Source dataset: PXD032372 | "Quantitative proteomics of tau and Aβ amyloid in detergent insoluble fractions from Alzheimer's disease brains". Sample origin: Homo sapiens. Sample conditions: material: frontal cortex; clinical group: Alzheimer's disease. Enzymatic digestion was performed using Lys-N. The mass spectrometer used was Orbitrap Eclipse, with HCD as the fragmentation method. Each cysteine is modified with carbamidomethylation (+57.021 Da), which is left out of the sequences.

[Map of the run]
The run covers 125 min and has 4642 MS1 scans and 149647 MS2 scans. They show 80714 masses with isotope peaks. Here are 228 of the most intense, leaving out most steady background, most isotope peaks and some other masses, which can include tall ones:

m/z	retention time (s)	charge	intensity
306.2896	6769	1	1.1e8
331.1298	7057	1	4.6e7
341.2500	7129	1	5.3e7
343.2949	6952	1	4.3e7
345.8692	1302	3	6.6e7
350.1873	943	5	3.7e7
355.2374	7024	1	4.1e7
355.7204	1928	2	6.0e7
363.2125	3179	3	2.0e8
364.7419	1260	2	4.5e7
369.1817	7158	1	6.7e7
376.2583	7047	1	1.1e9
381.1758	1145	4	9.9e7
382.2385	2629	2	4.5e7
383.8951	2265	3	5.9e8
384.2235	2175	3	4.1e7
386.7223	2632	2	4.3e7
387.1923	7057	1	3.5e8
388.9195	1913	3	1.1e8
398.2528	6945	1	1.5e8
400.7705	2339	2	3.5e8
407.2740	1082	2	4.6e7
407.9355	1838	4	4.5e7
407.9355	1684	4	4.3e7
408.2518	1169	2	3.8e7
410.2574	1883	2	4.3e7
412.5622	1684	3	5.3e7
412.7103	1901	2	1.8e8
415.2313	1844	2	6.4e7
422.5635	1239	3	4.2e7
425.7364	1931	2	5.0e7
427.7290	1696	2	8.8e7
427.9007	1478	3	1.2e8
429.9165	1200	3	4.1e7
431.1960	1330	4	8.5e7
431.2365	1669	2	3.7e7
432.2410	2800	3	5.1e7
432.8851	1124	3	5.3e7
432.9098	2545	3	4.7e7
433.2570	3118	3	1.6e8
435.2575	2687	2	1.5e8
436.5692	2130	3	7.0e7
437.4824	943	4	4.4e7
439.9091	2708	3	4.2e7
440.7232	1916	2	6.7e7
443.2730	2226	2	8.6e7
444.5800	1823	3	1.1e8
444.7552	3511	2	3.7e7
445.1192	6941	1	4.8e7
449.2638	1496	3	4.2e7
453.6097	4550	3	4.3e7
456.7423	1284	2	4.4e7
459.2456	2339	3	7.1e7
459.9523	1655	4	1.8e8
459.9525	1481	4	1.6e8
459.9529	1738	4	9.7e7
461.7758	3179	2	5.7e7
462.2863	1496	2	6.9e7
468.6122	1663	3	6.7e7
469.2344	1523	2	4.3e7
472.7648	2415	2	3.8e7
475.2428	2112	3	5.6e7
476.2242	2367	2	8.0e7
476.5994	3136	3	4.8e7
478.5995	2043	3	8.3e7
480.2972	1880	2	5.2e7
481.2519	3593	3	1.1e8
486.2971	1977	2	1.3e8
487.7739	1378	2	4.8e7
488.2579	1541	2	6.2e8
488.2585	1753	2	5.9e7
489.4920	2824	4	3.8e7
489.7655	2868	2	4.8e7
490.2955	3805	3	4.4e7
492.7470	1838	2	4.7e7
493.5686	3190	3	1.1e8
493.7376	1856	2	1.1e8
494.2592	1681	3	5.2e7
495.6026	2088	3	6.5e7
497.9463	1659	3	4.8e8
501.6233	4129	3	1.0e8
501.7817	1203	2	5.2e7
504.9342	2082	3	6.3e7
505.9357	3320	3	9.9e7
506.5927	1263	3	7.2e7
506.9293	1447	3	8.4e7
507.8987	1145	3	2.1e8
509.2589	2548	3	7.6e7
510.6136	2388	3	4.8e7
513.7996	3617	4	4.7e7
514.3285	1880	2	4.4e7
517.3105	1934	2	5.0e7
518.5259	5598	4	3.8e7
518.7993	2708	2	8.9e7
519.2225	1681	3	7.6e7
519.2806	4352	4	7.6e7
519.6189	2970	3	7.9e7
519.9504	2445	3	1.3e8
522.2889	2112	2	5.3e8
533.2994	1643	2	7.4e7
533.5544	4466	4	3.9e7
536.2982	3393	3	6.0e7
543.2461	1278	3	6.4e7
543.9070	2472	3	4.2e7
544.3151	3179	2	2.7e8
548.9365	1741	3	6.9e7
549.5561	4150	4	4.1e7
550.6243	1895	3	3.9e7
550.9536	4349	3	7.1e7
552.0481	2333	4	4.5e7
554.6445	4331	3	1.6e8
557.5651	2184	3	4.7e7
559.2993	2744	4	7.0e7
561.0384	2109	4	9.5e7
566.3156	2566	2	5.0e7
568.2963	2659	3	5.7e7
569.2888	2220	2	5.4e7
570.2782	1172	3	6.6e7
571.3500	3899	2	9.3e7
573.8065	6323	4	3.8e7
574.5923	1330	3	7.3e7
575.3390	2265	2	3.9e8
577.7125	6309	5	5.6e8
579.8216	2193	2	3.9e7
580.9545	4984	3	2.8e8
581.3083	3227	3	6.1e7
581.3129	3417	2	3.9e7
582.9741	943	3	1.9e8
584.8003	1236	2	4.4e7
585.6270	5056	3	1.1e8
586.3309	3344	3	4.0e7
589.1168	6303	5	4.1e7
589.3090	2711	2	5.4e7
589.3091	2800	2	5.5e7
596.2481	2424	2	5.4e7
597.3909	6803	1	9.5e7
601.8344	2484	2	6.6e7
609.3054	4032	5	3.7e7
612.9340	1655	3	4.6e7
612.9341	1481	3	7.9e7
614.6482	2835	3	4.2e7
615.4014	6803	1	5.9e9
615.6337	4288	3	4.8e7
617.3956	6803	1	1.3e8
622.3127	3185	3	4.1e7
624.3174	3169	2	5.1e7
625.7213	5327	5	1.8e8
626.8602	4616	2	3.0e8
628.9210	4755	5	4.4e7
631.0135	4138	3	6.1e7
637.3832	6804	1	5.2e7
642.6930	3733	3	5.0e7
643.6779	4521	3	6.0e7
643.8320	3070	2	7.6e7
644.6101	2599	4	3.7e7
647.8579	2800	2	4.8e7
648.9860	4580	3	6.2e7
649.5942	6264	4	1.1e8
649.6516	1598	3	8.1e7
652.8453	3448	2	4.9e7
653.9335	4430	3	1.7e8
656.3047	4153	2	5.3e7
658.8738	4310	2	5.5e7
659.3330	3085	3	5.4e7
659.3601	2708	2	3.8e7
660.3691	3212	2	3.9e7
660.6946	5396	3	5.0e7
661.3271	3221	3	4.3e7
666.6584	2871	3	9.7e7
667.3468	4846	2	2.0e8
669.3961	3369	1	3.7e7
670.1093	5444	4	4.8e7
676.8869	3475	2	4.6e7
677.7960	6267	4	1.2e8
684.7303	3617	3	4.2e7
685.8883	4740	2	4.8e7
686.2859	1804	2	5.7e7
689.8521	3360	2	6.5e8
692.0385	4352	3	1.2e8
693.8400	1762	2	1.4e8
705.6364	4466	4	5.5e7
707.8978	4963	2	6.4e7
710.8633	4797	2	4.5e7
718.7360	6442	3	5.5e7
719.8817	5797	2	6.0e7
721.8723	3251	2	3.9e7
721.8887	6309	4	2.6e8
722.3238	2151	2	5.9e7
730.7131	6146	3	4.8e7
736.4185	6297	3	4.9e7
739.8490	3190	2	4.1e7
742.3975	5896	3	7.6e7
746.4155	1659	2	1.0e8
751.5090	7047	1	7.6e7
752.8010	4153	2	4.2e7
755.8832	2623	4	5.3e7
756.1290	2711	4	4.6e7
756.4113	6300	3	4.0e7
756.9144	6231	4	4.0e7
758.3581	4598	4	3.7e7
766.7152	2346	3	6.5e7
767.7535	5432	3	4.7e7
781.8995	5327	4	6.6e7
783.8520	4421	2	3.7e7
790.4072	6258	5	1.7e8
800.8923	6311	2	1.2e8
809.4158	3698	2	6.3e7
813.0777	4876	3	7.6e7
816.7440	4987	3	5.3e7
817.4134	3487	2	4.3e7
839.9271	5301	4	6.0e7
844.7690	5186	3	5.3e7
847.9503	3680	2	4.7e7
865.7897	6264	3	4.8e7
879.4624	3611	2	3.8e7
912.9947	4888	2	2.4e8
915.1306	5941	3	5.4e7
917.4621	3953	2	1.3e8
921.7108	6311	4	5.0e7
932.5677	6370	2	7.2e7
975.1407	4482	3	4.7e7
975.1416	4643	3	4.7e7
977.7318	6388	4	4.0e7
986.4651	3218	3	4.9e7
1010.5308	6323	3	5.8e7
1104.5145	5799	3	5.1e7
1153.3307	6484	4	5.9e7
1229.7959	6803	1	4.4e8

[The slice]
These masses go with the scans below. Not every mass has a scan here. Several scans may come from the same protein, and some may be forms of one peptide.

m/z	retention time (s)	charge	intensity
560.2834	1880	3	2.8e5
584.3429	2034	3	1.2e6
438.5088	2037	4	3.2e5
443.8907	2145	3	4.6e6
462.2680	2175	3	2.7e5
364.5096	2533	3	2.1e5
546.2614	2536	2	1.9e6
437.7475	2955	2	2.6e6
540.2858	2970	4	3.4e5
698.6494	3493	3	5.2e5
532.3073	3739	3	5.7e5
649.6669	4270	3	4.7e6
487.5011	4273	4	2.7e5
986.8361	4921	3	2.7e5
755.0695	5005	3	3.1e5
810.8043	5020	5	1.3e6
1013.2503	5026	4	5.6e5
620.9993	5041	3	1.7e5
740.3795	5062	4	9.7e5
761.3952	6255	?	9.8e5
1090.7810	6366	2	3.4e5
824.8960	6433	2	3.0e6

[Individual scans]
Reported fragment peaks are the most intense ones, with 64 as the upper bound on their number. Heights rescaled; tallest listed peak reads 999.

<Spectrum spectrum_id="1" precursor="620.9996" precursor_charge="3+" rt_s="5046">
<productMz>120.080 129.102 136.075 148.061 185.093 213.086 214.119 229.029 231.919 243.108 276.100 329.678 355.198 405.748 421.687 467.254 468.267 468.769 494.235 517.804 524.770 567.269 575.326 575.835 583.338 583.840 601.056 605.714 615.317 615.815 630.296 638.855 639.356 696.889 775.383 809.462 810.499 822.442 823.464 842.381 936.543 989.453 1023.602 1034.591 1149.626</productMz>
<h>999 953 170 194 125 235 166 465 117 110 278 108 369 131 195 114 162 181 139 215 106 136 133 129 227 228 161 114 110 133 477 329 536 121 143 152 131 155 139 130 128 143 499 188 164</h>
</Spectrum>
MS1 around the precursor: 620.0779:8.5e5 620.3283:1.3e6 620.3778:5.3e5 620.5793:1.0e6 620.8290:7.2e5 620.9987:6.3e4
Assignment: not identified

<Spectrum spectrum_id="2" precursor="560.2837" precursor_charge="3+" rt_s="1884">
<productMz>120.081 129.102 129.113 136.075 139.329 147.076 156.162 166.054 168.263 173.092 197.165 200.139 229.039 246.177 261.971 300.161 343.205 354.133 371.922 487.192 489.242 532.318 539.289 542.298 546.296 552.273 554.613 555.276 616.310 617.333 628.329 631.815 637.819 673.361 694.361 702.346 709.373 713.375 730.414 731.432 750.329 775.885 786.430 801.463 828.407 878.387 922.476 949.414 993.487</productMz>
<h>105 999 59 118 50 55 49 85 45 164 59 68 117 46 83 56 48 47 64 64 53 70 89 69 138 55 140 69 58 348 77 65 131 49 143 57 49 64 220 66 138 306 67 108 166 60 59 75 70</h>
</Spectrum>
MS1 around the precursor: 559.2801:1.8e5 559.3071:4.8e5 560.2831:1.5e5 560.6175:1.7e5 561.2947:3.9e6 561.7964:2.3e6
Assignment: KFDETEQALANERK
How sure: confident, 99%
From: Probable ATP-dependent RNA helicase DDX46 (DDX46, Q7L014)
Identified fragments:
imm F	120.081
y(1)-H2O	129.102
imm R	129.113
y(5)-H2O 2+	300.161
y(4)	546.296
precursor-NH3 3+	554.613
y(5)	617.333
y(12) 2+	702.346
y(6)	730.414
b(6)	750.329
y(13) 2+	775.885
y(7)	801.463
b(7)	878.387
b(8)	949.414

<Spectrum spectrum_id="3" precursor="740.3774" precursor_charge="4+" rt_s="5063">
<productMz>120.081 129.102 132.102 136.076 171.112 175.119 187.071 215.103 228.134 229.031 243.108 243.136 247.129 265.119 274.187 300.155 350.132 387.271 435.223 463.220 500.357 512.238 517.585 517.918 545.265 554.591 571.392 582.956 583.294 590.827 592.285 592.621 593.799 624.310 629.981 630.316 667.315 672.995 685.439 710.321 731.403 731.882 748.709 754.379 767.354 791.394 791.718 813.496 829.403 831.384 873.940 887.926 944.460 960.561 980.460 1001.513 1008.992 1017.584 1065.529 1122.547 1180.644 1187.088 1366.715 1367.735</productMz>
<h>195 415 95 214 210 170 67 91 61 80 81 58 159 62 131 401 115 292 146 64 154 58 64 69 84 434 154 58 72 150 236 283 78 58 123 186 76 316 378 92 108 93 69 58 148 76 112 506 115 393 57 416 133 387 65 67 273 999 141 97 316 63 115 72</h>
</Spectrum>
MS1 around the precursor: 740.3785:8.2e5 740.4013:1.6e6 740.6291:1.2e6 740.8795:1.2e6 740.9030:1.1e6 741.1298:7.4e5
Assignment: KNPPSARN[Deamidated]GGHETDAQILELNQQLVDL
How sure: leaning, 75%
Competing matches: KN[Deamidated]PPSARNGGHETDAQILELNQQLVDL (doubtful, 15%)
Same sequence; the site is what is uncertain.
From: Microtubule-associated protein RP/EB family member 3 (MAPRE3, Q9UPY8)
Identified fragments for the first candidate:
y(1)	132.102
y(2)	247.129
b(16) 3+	554.591
b(17) 3+	592.285
b(17) 3+ 13C	592.621
internal-PPSARN[Deamidated]	624.310
b(18) 3+	629.981
b(18) 3+ 13C	630.316
b(19) 3+	672.995
b(21) 3+	748.709
b(15) 2+	767.354
b(22) 3+	791.394
b(16) 2+	831.384
b(17) 2+	887.926
b(18) 2+	944.460
b(19) 2+	1008.992
b(20) 2+	1065.529
b(21) 2+	1122.547

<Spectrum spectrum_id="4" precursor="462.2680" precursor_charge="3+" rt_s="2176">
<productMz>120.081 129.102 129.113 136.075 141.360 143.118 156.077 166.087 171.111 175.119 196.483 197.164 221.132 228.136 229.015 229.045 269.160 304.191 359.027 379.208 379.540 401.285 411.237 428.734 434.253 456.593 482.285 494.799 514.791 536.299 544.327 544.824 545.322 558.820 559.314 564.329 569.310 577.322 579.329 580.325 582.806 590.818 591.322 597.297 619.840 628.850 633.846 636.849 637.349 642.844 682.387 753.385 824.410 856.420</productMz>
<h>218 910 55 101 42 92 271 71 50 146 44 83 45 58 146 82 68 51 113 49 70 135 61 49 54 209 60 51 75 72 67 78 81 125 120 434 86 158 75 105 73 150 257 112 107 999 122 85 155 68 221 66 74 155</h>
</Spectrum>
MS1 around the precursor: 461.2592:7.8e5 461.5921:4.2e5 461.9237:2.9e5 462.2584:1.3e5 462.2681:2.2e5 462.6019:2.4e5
Assignment: KEVLRENDLLR
How sure: confident, 98%
From: ELKS/Rab6-interacting/CAST family member 1 (ERC1, Q8IUD2)
Identified fragments:
imm R	129.113
y(1)	175.119
y(3)	401.285
precursor-NH3 3+	456.593
y(8) 2+	514.791
y(9) 2+	564.329
y(10)-H2O 2+	619.840
y(10) 2+	628.850

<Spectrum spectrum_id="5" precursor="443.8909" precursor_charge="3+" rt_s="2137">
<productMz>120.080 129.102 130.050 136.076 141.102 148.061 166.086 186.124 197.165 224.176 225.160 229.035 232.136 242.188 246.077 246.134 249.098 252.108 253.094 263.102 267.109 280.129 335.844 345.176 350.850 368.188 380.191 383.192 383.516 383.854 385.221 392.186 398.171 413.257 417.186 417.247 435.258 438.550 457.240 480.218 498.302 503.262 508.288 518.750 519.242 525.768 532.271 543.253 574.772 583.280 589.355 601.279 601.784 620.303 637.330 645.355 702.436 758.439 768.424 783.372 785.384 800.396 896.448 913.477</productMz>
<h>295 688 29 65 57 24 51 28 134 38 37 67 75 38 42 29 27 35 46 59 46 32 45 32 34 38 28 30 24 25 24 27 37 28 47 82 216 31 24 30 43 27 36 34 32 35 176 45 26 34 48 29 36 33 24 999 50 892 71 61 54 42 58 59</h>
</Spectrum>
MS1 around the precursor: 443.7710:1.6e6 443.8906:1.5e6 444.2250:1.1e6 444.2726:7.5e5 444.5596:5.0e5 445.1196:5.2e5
Assignment: KLEHEYIHNF
How sure: confident, 99%
From: Microtubule-associated protein RP/EB family member 3 (MAPRE3, Q9UPY8) (or a close relative)
Identified fragments:
imm F	120.080
imm Y	136.076
y(1)	166.086
b(2)-H2O	224.176
b(2)-NH3	225.160
b(2)	242.188
b(4)-NH3 2+	246.134
y(2)-NH3	263.102
y(2)	280.129
internal-LEH	380.191
b(6)-NH3 2+	392.186
y(3)	417.186
b(7) 2+	457.240
y(7) 2+	480.218
b(4)	508.288
b(8) 2+	525.768
internal-HEYI	543.253
y(9) 2+	601.279
y(9) 2+ 13C	601.784
b(5)-NH3	620.303
b(5)	637.330
b(6)-NH3	783.372
b(6)	800.396
b(7)-NH3	896.448
b(7)	913.477

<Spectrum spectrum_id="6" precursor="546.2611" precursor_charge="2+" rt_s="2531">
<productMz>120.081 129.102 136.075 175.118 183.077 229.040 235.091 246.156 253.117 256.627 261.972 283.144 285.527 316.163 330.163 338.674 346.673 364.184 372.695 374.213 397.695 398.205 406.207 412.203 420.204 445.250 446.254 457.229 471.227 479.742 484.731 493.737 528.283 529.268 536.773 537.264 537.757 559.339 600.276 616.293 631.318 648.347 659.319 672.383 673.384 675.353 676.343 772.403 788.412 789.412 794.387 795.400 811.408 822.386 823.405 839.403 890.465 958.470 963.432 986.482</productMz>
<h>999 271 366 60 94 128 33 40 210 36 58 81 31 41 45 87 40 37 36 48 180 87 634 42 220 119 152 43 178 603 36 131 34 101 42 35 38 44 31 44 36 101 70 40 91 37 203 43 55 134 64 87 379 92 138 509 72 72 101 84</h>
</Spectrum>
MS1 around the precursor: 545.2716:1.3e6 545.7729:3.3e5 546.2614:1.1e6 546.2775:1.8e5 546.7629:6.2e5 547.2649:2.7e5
Assignment: KERDFYFS
How sure: confident, 98%
From: Microtubule-associated protein RP/EB family member 3 (MAPRE3, Q9UPY8)
Identified fragments:
imm F	120.081
imm Y	136.075
y(2)	253.117
b(4)-NH3 2+	256.627
b(5)-NH3 2+	330.163
b(5) 2+	338.674
b(6) 2+	420.204
b(7)-H2O 2+	484.731
b(7) 2+	493.737
b(4)	529.268
precursor-H2O 2+	537.264
precursor-NH3 2+	537.757
a(5)	648.347
b(5)-NH3	659.319
b(5)	676.343
a(6)	811.408
b(6)-NH3	822.386
b(6)	839.403
y(7)	963.432
b(7)	986.482

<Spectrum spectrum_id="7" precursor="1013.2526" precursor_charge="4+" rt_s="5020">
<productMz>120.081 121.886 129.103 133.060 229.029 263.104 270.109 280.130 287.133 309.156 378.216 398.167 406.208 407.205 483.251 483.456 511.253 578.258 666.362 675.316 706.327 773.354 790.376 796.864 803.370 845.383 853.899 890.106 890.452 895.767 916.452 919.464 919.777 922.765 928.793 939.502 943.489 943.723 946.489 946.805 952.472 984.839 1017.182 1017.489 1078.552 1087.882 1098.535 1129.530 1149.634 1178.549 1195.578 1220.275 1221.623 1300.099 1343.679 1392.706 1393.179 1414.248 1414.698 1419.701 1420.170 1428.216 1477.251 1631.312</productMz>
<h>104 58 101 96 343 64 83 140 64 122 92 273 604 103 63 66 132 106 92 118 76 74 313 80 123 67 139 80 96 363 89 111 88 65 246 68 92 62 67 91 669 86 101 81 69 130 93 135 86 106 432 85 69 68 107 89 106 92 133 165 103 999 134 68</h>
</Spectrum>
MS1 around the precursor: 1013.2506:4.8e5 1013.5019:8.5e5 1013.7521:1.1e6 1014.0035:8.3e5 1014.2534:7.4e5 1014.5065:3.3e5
Assignment: KKFFDANYDGKDYNPLLARQGQDVAPPPNPGDQIFN
How sure: fairly confident, 90%
From: Microtubule-associated protein RP/EB family member 3 (MAPRE3, Q9UPY8)
Identified fragments:
imm F	120.081
b(2) 2+	129.103
y(1)	133.060
y(2)-NH3	263.104
internal-PGD	270.109
y(2)	280.130
internal-PPN	309.156
internal-PGDQ	398.167
internal-PPPN	406.208
internal-PGDQI	511.253
internal-PPNPGD	578.258
b(5)	666.362
y(6)-H2O	675.316
b(12)-H2O 2+	706.327
y(7)-NH3	773.354
y(7)	790.376
b(13) 2+	796.864
b(14)-NH3 2+	845.383
b(14) 2+	853.899
b(23) 3+	895.767
b(24) 3+	928.793
b(25) 3+	952.472
b(26) 3+	984.839
b(27) 3+	1017.182
y(10)	1098.535
b(9)	1129.530
y(11)-NH3	1178.549
y(11)	1195.578
b(21) 2+	1221.623
b(24) 2+	1392.706
b(25)-NH3 2+	1419.701
b(25) 2+	1428.216

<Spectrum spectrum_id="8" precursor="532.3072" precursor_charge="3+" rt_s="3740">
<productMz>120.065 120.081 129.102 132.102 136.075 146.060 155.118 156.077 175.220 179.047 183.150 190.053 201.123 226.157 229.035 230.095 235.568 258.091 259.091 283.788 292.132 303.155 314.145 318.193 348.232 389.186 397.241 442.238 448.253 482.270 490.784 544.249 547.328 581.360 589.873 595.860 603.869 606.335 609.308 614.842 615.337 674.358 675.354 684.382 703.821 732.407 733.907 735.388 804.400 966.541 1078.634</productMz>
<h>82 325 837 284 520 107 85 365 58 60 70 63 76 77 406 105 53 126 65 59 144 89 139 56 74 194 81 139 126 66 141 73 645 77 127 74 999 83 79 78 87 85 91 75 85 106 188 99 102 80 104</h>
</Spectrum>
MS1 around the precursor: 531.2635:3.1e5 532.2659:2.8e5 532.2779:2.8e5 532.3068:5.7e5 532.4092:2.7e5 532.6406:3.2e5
Assignment: KPSAIQQRAILPCI
How sure: tentative, 50%
Competing matches: KPSAIQQRAIIPCI (tentative, 50%)
The I/L forms fit the peaks equally well.
From: Eukaryotic initiation factor 4A-II (EIF4A2, Q14240) (or a close relative)
Identified fragments for the first candidate:
y(1)	132.102
b(2)	226.157
y(2)	292.132
y(3)	389.186
b(9)-NH3 2+	482.270
b(9) 2+	490.784
b(10) 2+	547.328
b(11) 2+	603.869
b(13) 2+	732.407
y(13) 2+	733.907

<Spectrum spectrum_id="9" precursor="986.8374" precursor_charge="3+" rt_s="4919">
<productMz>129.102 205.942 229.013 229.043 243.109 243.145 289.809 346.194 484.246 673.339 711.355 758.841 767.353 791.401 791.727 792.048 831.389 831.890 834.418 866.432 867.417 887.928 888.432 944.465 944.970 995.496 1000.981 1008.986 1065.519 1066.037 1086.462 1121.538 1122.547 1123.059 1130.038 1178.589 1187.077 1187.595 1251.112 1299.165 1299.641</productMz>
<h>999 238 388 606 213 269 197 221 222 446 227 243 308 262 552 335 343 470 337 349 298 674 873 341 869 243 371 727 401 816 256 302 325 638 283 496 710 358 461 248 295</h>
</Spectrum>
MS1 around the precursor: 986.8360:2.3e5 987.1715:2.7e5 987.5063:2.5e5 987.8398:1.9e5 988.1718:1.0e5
Assignment: KNPPSARN[Deamidated]GGHETDAQILELNQQLVDL
How sure: leaning, 75%
From: Microtubule-associated protein RP/EB family member 3 (MAPRE3, Q9UPY8), if the peptide is right
Identified fragments:
b(2)	243.145
y(3)	346.194
internal-LNQQ	484.246
b(15)-NH3 2+	758.841
b(15) 2+	767.353
b(16) 2+	831.389
b(16) 2+ 13C	831.890
b(8)	866.432
b(17) 2+	887.928
b(17) 2+ 13C	888.432
b(18) 2+	944.465
b(19) 2+	1008.986
b(20) 2+	1065.519
b(21) 2+	1122.547

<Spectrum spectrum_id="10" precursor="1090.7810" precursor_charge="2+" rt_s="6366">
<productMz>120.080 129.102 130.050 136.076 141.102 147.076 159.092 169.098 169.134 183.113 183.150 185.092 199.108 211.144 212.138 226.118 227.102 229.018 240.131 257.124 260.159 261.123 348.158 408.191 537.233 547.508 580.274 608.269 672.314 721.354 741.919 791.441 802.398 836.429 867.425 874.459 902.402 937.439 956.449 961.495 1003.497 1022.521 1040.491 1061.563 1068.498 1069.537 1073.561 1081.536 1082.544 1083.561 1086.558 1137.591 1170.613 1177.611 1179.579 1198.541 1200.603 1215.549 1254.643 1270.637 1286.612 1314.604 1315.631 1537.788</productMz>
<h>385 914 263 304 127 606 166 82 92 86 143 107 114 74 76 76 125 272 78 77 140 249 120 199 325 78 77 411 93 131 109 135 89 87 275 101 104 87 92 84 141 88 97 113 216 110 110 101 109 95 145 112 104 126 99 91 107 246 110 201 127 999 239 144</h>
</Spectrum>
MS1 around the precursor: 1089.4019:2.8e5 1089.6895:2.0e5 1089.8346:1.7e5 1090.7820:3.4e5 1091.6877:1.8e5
Assignment: not identified

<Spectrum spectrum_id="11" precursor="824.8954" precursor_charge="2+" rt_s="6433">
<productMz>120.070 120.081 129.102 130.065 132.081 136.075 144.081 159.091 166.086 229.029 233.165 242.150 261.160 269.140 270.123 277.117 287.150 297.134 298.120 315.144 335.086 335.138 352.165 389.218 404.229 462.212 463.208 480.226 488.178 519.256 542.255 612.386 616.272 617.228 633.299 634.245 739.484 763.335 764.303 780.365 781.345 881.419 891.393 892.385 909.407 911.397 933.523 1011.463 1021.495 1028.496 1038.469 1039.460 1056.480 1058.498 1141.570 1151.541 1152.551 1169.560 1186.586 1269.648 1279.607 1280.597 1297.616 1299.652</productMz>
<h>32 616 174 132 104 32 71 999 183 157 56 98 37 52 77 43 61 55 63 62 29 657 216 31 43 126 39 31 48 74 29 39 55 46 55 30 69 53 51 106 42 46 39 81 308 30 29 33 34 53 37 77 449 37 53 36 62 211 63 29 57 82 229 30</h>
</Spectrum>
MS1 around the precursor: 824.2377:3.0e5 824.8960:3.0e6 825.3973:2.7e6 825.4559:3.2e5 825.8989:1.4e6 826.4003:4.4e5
Assignment: KFQDNFEFIQWF
How sure: confident, 99%
From: Microtubule-associated protein RP/EB family member 3 (MAPRE3, Q9UPY8)
Identified fragments:
imm F	120.081
imm W	159.091
y(1)	166.086
internal-FI-CO	233.165
internal-IQ	242.150
internal-FI	261.160
internal-FE	277.117
internal-QW-CO	287.150
internal-QW	315.144
y(2)	352.165
internal-FIQ	389.218
b(3)	404.229
y(3)-H2O	462.212
y(3)	480.226
b(4)	519.256
b(5)-NH3	616.272
b(5)	633.299
b(6)-NH3	763.335
b(6)	780.365
a(7)	881.419
b(7)-H2O	891.393
b(7)-NH3	892.385
b(7)	909.407
b(8)-H2O	1038.469
b(8)-NH3	1039.460
b(8)	1056.480
a(9)	1141.570
b(9)-H2O	1151.541
b(9)	1169.560
b(10)-H2O	1279.607
b(10)-NH3	1280.597
b(10)	1297.616

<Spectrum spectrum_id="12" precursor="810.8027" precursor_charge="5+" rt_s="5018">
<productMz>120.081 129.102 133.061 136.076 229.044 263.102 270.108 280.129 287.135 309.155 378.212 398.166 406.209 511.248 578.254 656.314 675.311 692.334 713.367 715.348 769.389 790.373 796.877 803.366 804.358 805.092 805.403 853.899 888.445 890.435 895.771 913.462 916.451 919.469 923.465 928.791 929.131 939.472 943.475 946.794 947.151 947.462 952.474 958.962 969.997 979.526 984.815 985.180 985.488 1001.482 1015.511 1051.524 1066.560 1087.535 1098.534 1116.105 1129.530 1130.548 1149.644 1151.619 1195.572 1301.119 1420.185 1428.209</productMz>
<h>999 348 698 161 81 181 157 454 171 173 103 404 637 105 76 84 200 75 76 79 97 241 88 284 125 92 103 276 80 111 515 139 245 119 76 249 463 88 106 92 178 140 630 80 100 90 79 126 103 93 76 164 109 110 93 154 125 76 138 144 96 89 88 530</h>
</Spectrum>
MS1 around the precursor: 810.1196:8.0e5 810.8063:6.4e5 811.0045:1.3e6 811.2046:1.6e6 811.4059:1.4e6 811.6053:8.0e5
Same neutral mass as scan 7, in a different charge state and at about the same time. The peaks in common include that scan's b(23) 3+, b(24) 3+, b(25) 2+, b(25) 3+, y(1), y(2), y(7) and y(11).
Assignment: KKFFDANYDGKDYNPLLARQGQDVAPPPNPGDQIFN
How sure: fairly confident, 90%
From: Microtubule-associated protein RP/EB family member 3 (MAPRE3, Q9UPY8)
Identified fragments:
imm F	120.081
b(2) 2+	129.102
y(1)	133.061
imm Y	136.076
y(2)-NH3	263.102
internal-PGD	270.108
y(2)	280.129
internal-PPN	309.155
internal-PGDQ	398.166
internal-PPPN	406.209
internal-PGDQI	511.248
internal-PPNPGD	578.254
y(6)-H2O	675.311
b(12) 2+	715.348
y(7)	790.373
b(13) 2+	796.877
b(14) 2+	853.899
b(23) 3+	895.771
b(24) 3+	928.791
b(24) 3+ 13C	929.131
b(25) 3+	952.474
b(16) 2+	958.962
b(26) 3+	984.815
b(17) 2+	1015.511
b(29) 3+	1087.535
b(9)	1129.530
y(11)	1195.572
b(25) 2+	1428.209

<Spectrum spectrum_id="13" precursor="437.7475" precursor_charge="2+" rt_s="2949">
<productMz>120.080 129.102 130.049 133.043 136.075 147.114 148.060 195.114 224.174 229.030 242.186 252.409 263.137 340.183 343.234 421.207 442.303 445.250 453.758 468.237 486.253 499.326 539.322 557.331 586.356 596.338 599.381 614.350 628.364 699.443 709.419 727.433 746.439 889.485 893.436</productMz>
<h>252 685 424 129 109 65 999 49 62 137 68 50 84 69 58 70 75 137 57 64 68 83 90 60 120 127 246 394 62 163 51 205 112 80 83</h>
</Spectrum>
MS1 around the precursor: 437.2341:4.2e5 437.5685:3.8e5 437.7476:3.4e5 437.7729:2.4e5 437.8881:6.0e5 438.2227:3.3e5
Assignment: KLTVDGLE
How sure: confident, 99%
From: Microtubule-associated protein RP/EB family member 3 (MAPRE3, Q9UPY8)
Identified fragments:
y(1)-H2O	130.049
y(1)	148.060
b(2)-H2O	224.174
b(2)	242.186
b(3)	343.234
b(4)	442.303
b(5)-H2O	539.322
b(5)	557.331
a(6)	586.356
b(6)-H2O	596.338
b(6)	614.350
a(7)	699.443
b(7)-H2O	709.419
b(7)	727.433

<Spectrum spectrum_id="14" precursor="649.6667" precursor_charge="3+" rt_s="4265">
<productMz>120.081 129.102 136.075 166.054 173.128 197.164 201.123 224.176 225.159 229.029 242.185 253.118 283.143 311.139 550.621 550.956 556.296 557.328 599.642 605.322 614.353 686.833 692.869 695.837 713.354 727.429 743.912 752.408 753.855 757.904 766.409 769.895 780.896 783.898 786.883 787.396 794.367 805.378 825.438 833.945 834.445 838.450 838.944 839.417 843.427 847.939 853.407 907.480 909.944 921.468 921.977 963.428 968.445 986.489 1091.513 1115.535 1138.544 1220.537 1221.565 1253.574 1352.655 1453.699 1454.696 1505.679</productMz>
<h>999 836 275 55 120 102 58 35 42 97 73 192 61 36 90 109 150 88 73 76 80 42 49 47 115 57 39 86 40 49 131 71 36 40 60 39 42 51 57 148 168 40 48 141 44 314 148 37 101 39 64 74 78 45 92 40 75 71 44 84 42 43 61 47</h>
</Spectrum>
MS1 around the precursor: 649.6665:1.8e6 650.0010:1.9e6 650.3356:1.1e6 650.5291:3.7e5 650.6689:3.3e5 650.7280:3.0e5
Relative to scan 6, this peptide measures about 855.47 Da heavier. Recurring here: that scan's y(2) and y(7). Moved by the same mass, divided by the ion's charge: scan 6's b(5) 2+ to 766.409 (b(13) 2+ here), b(6) 2+ to 847.939 (b(14) 2+ here), b(7) 2+ to 921.468 (b(15) 2+ here).
Assignment: KLTVDGLEKERDFYFS
How sure: confident, 99%
From: Microtubule-associated protein RP/EB family member 3 (MAPRE3, Q9UPY8)
Identified fragments:
imm F	120.081
imm Y	136.075
internal-TV-CO	173.128
internal-TV	201.123
b(2)-H2O	224.176
b(2)-NH3	225.159
b(2)	242.185
y(2)	253.118
internal-FY-CO	283.143
internal-FY	311.139
b(5)	557.328
b(6)	614.353
y(11)-H2O 2+	686.833
b(12) 2+	692.869
y(11) 2+	695.837
b(7)	727.429
b(13)-NH3 2+	757.904
b(13) 2+	766.409
y(13)-NH3 2+	794.367
b(14)-H2O 2+	838.944
b(14)-NH3 2+	839.417
b(14) 2+	847.939
y(14) 2+	853.407
y(15) 2+	909.944
b(15) 2+	921.468
b(15) 2+ 13C	921.977
y(7)	963.428
y(8)	1091.513
y(9)	1220.537
y(12)	1505.679

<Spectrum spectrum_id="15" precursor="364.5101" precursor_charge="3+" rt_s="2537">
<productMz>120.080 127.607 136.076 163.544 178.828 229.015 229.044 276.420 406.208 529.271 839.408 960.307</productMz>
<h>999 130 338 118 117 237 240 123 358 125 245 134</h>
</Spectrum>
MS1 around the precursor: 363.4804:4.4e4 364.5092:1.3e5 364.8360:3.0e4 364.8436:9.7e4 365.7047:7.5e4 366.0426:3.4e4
Assignment: KERDFYFS
How sure: fairly confident, 90%
From: Microtubule-associated protein RP/EB family member 3 (MAPRE3, Q9UPY8)
Identified fragments:
imm F	120.080
imm Y	136.076
b(4)	529.271
b(6)	839.408

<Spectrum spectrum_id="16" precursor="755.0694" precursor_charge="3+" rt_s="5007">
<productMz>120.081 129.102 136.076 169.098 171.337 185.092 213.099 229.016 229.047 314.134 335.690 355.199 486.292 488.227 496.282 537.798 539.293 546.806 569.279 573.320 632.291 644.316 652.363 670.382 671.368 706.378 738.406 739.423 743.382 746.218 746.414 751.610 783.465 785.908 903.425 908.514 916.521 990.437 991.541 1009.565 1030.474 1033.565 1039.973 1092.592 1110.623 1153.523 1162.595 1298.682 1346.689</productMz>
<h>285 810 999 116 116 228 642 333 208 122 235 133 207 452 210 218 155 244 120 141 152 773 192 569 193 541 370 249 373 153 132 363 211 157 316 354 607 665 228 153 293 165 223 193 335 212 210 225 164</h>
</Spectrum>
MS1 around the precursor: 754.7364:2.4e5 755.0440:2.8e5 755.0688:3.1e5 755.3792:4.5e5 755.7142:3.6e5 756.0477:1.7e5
Assignment: KLYTEAPLPSESYLPSPEKL isolated at M+1
How sure: fairly confident, 90%
From: Inactive phospholipase C-like protein 1 (PLCL1, Q15111)
Identified fragments:
imm Y	136.076
internal-PSE	314.134
y(6) 2+	335.690
internal-PEK	355.199
y(4)	486.292
y(5)	573.320
y(6)-H2O	652.363
y(6)	670.382
b(6)	706.378
y(7)	783.465
b(8)	916.521
y(9)	1033.565
y(10)	1162.595
b(12)-H2O	1298.682
y(12)	1346.689

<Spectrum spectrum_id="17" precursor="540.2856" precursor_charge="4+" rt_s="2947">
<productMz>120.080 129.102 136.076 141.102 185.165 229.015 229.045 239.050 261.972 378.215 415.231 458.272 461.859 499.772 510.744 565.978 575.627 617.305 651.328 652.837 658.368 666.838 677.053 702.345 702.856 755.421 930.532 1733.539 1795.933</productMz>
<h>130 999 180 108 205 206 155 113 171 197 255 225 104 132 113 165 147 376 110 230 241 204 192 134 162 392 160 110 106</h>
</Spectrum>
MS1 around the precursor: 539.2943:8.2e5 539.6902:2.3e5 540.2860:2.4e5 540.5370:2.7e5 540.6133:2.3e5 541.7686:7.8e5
Assignment: KNM[Oxidation]QTSGRLSNVAPPCILR
How sure: tentative, 60%
From: Microtubule-associated protein RP/EB family member 3 (MAPRE3, Q9UPY8), if the peptide is right
Identified fragments:
y(6) 2+	378.215
b(11) 2+	617.305
y(5)	658.368
b(12) 2+	666.838
y(6)	755.421

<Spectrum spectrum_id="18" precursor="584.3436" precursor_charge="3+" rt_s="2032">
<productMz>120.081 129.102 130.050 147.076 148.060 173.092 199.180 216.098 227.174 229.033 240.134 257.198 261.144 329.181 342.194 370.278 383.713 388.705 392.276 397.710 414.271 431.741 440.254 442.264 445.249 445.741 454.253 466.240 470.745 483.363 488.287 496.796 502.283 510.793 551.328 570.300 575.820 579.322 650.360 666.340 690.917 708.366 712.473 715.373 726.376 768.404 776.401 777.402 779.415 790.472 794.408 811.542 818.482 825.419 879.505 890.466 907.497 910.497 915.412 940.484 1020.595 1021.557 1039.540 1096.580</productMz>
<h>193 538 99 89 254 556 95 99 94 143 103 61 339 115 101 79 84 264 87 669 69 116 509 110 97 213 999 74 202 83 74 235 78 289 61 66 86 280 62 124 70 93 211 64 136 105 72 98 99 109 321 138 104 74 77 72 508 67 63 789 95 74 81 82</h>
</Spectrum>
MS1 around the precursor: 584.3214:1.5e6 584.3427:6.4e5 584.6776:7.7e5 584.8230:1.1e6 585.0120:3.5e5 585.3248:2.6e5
Assignment: KKLIGTAVPQRTSPTGP
How sure: confident, 99%
From: Microtubule-associated protein RP/EB family member 3 (MAPRE3, Q9UPY8)
Identified fragments:
b(2) 2+	129.102
y(2)	173.092
b(2)	257.198
b(3)	370.278
y(9) 2+	470.745
b(4)	483.363
internal-PQRTS	570.300
b(13) 2+	690.917
b(7)	712.473
y(7)	715.373
b(8)	811.542
b(16) 2+	818.482
y(8)-H2O	825.419
y(9)	940.484
y(10)-H2O	1021.557
y(10)	1039.540
Probably mixed in: KEAIHSQLLE, 2+, precursor 584.32. Ions: y(1) 148.060, y(2) 261.144, b(3) 329.181, b(4) 442.264, y(4) 502.283, b(5) 579.322, y(6) 726.376, b(8) 907.497, y(8) 910.497

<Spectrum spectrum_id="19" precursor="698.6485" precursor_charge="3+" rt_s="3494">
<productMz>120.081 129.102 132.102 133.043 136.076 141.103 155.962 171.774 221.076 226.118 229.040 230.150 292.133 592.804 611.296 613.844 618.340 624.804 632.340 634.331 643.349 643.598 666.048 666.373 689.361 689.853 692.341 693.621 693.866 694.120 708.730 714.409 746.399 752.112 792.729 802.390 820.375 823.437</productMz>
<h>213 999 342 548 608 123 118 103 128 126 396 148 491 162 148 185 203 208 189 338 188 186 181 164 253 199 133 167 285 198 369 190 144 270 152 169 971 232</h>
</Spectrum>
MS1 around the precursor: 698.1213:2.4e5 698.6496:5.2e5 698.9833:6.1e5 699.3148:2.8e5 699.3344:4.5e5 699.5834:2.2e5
Assignment: KTSDVTSTKGNEFEDYCL
How sure: fairly confident, 90%
From: Probable ATP-dependent RNA helicase DDX6 (DDX6, P26196)
Identified fragments:
imm F	120.081
y(1)	132.102
imm C(cam)	133.043
imm Y	136.076
b(2)	230.150
y(2)	292.133
b(12) 2+	624.804
b(8)-H2O	802.390
b(15) 2+	820.375

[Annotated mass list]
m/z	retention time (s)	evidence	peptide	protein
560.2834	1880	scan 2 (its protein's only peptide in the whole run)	KFDETEQALANERK	DDX46 (rests on one peptide)
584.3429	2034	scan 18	KKLIGTAVPQRTSPTGP	MAPRE3
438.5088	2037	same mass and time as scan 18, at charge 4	KKLIGTAVPQRTSPTGP	MAPRE3
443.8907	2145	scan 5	KLEHEYIHNF	MAPRE3 (or a close relative)
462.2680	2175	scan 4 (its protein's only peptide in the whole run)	KEVLRENDLLR	ERC1 (rests on one peptide)
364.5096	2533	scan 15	KERDFYFS	MAPRE3
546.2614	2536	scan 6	KERDFYFS	MAPRE3
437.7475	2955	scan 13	KLTVDGLE	MAPRE3
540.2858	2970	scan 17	KNM[Oxidation]QTSGRLSNVAPPCILR (uncertain)	MAPRE3, if the peptide is right
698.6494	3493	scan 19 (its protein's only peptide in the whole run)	KTSDVTSTKGNEFEDYCL	DDX6 (rests on one peptide)
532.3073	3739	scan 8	KPSAIQQRAILPCI (I or L uncertain)	EIF4A2 (or a close relative)
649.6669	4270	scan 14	KLTVDGLEKERDFYFS	MAPRE3
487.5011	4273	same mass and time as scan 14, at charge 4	KLTVDGLEKERDFYFS	MAPRE3
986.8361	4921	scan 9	KNPPSARN[Deamidated]GGHETDAQILELNQQLVDL (uncertain)	MAPRE3, if the peptide is right
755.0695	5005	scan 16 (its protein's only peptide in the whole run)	KLYTEAPLPSESYLPSPEKL isolated at M+1	PLCL1 (rests on one peptide)
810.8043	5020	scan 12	KKFFDANYDGKDYNPLLARQGQDVAPPPNPGDQIFN	MAPRE3
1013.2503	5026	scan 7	KKFFDANYDGKDYNPLLARQGQDVAPPPNPGDQIFN	MAPRE3
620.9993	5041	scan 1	unknown	-
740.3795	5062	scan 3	KNPPSARN[Deamidated]GGHETDAQILELNQQLVDL (site uncertain)	MAPRE3
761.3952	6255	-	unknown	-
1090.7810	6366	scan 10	unknown	-
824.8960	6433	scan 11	KFQDNFEFIQWF	MAPRE3

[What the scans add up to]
- Scans 3, 5, 6, 7, 11, 12, 13, 14, 15 and 18: 8 peptides of Microtubule-associated protein RP/EB family member 3 (MAPRE3, Q9UPY8). These scans cover residues 66-75, 100-147, 150-166 and 186-228 of its 281 residues. 1 of the peptides could also come from a close relative. Scans 9 and 17 may belong here too.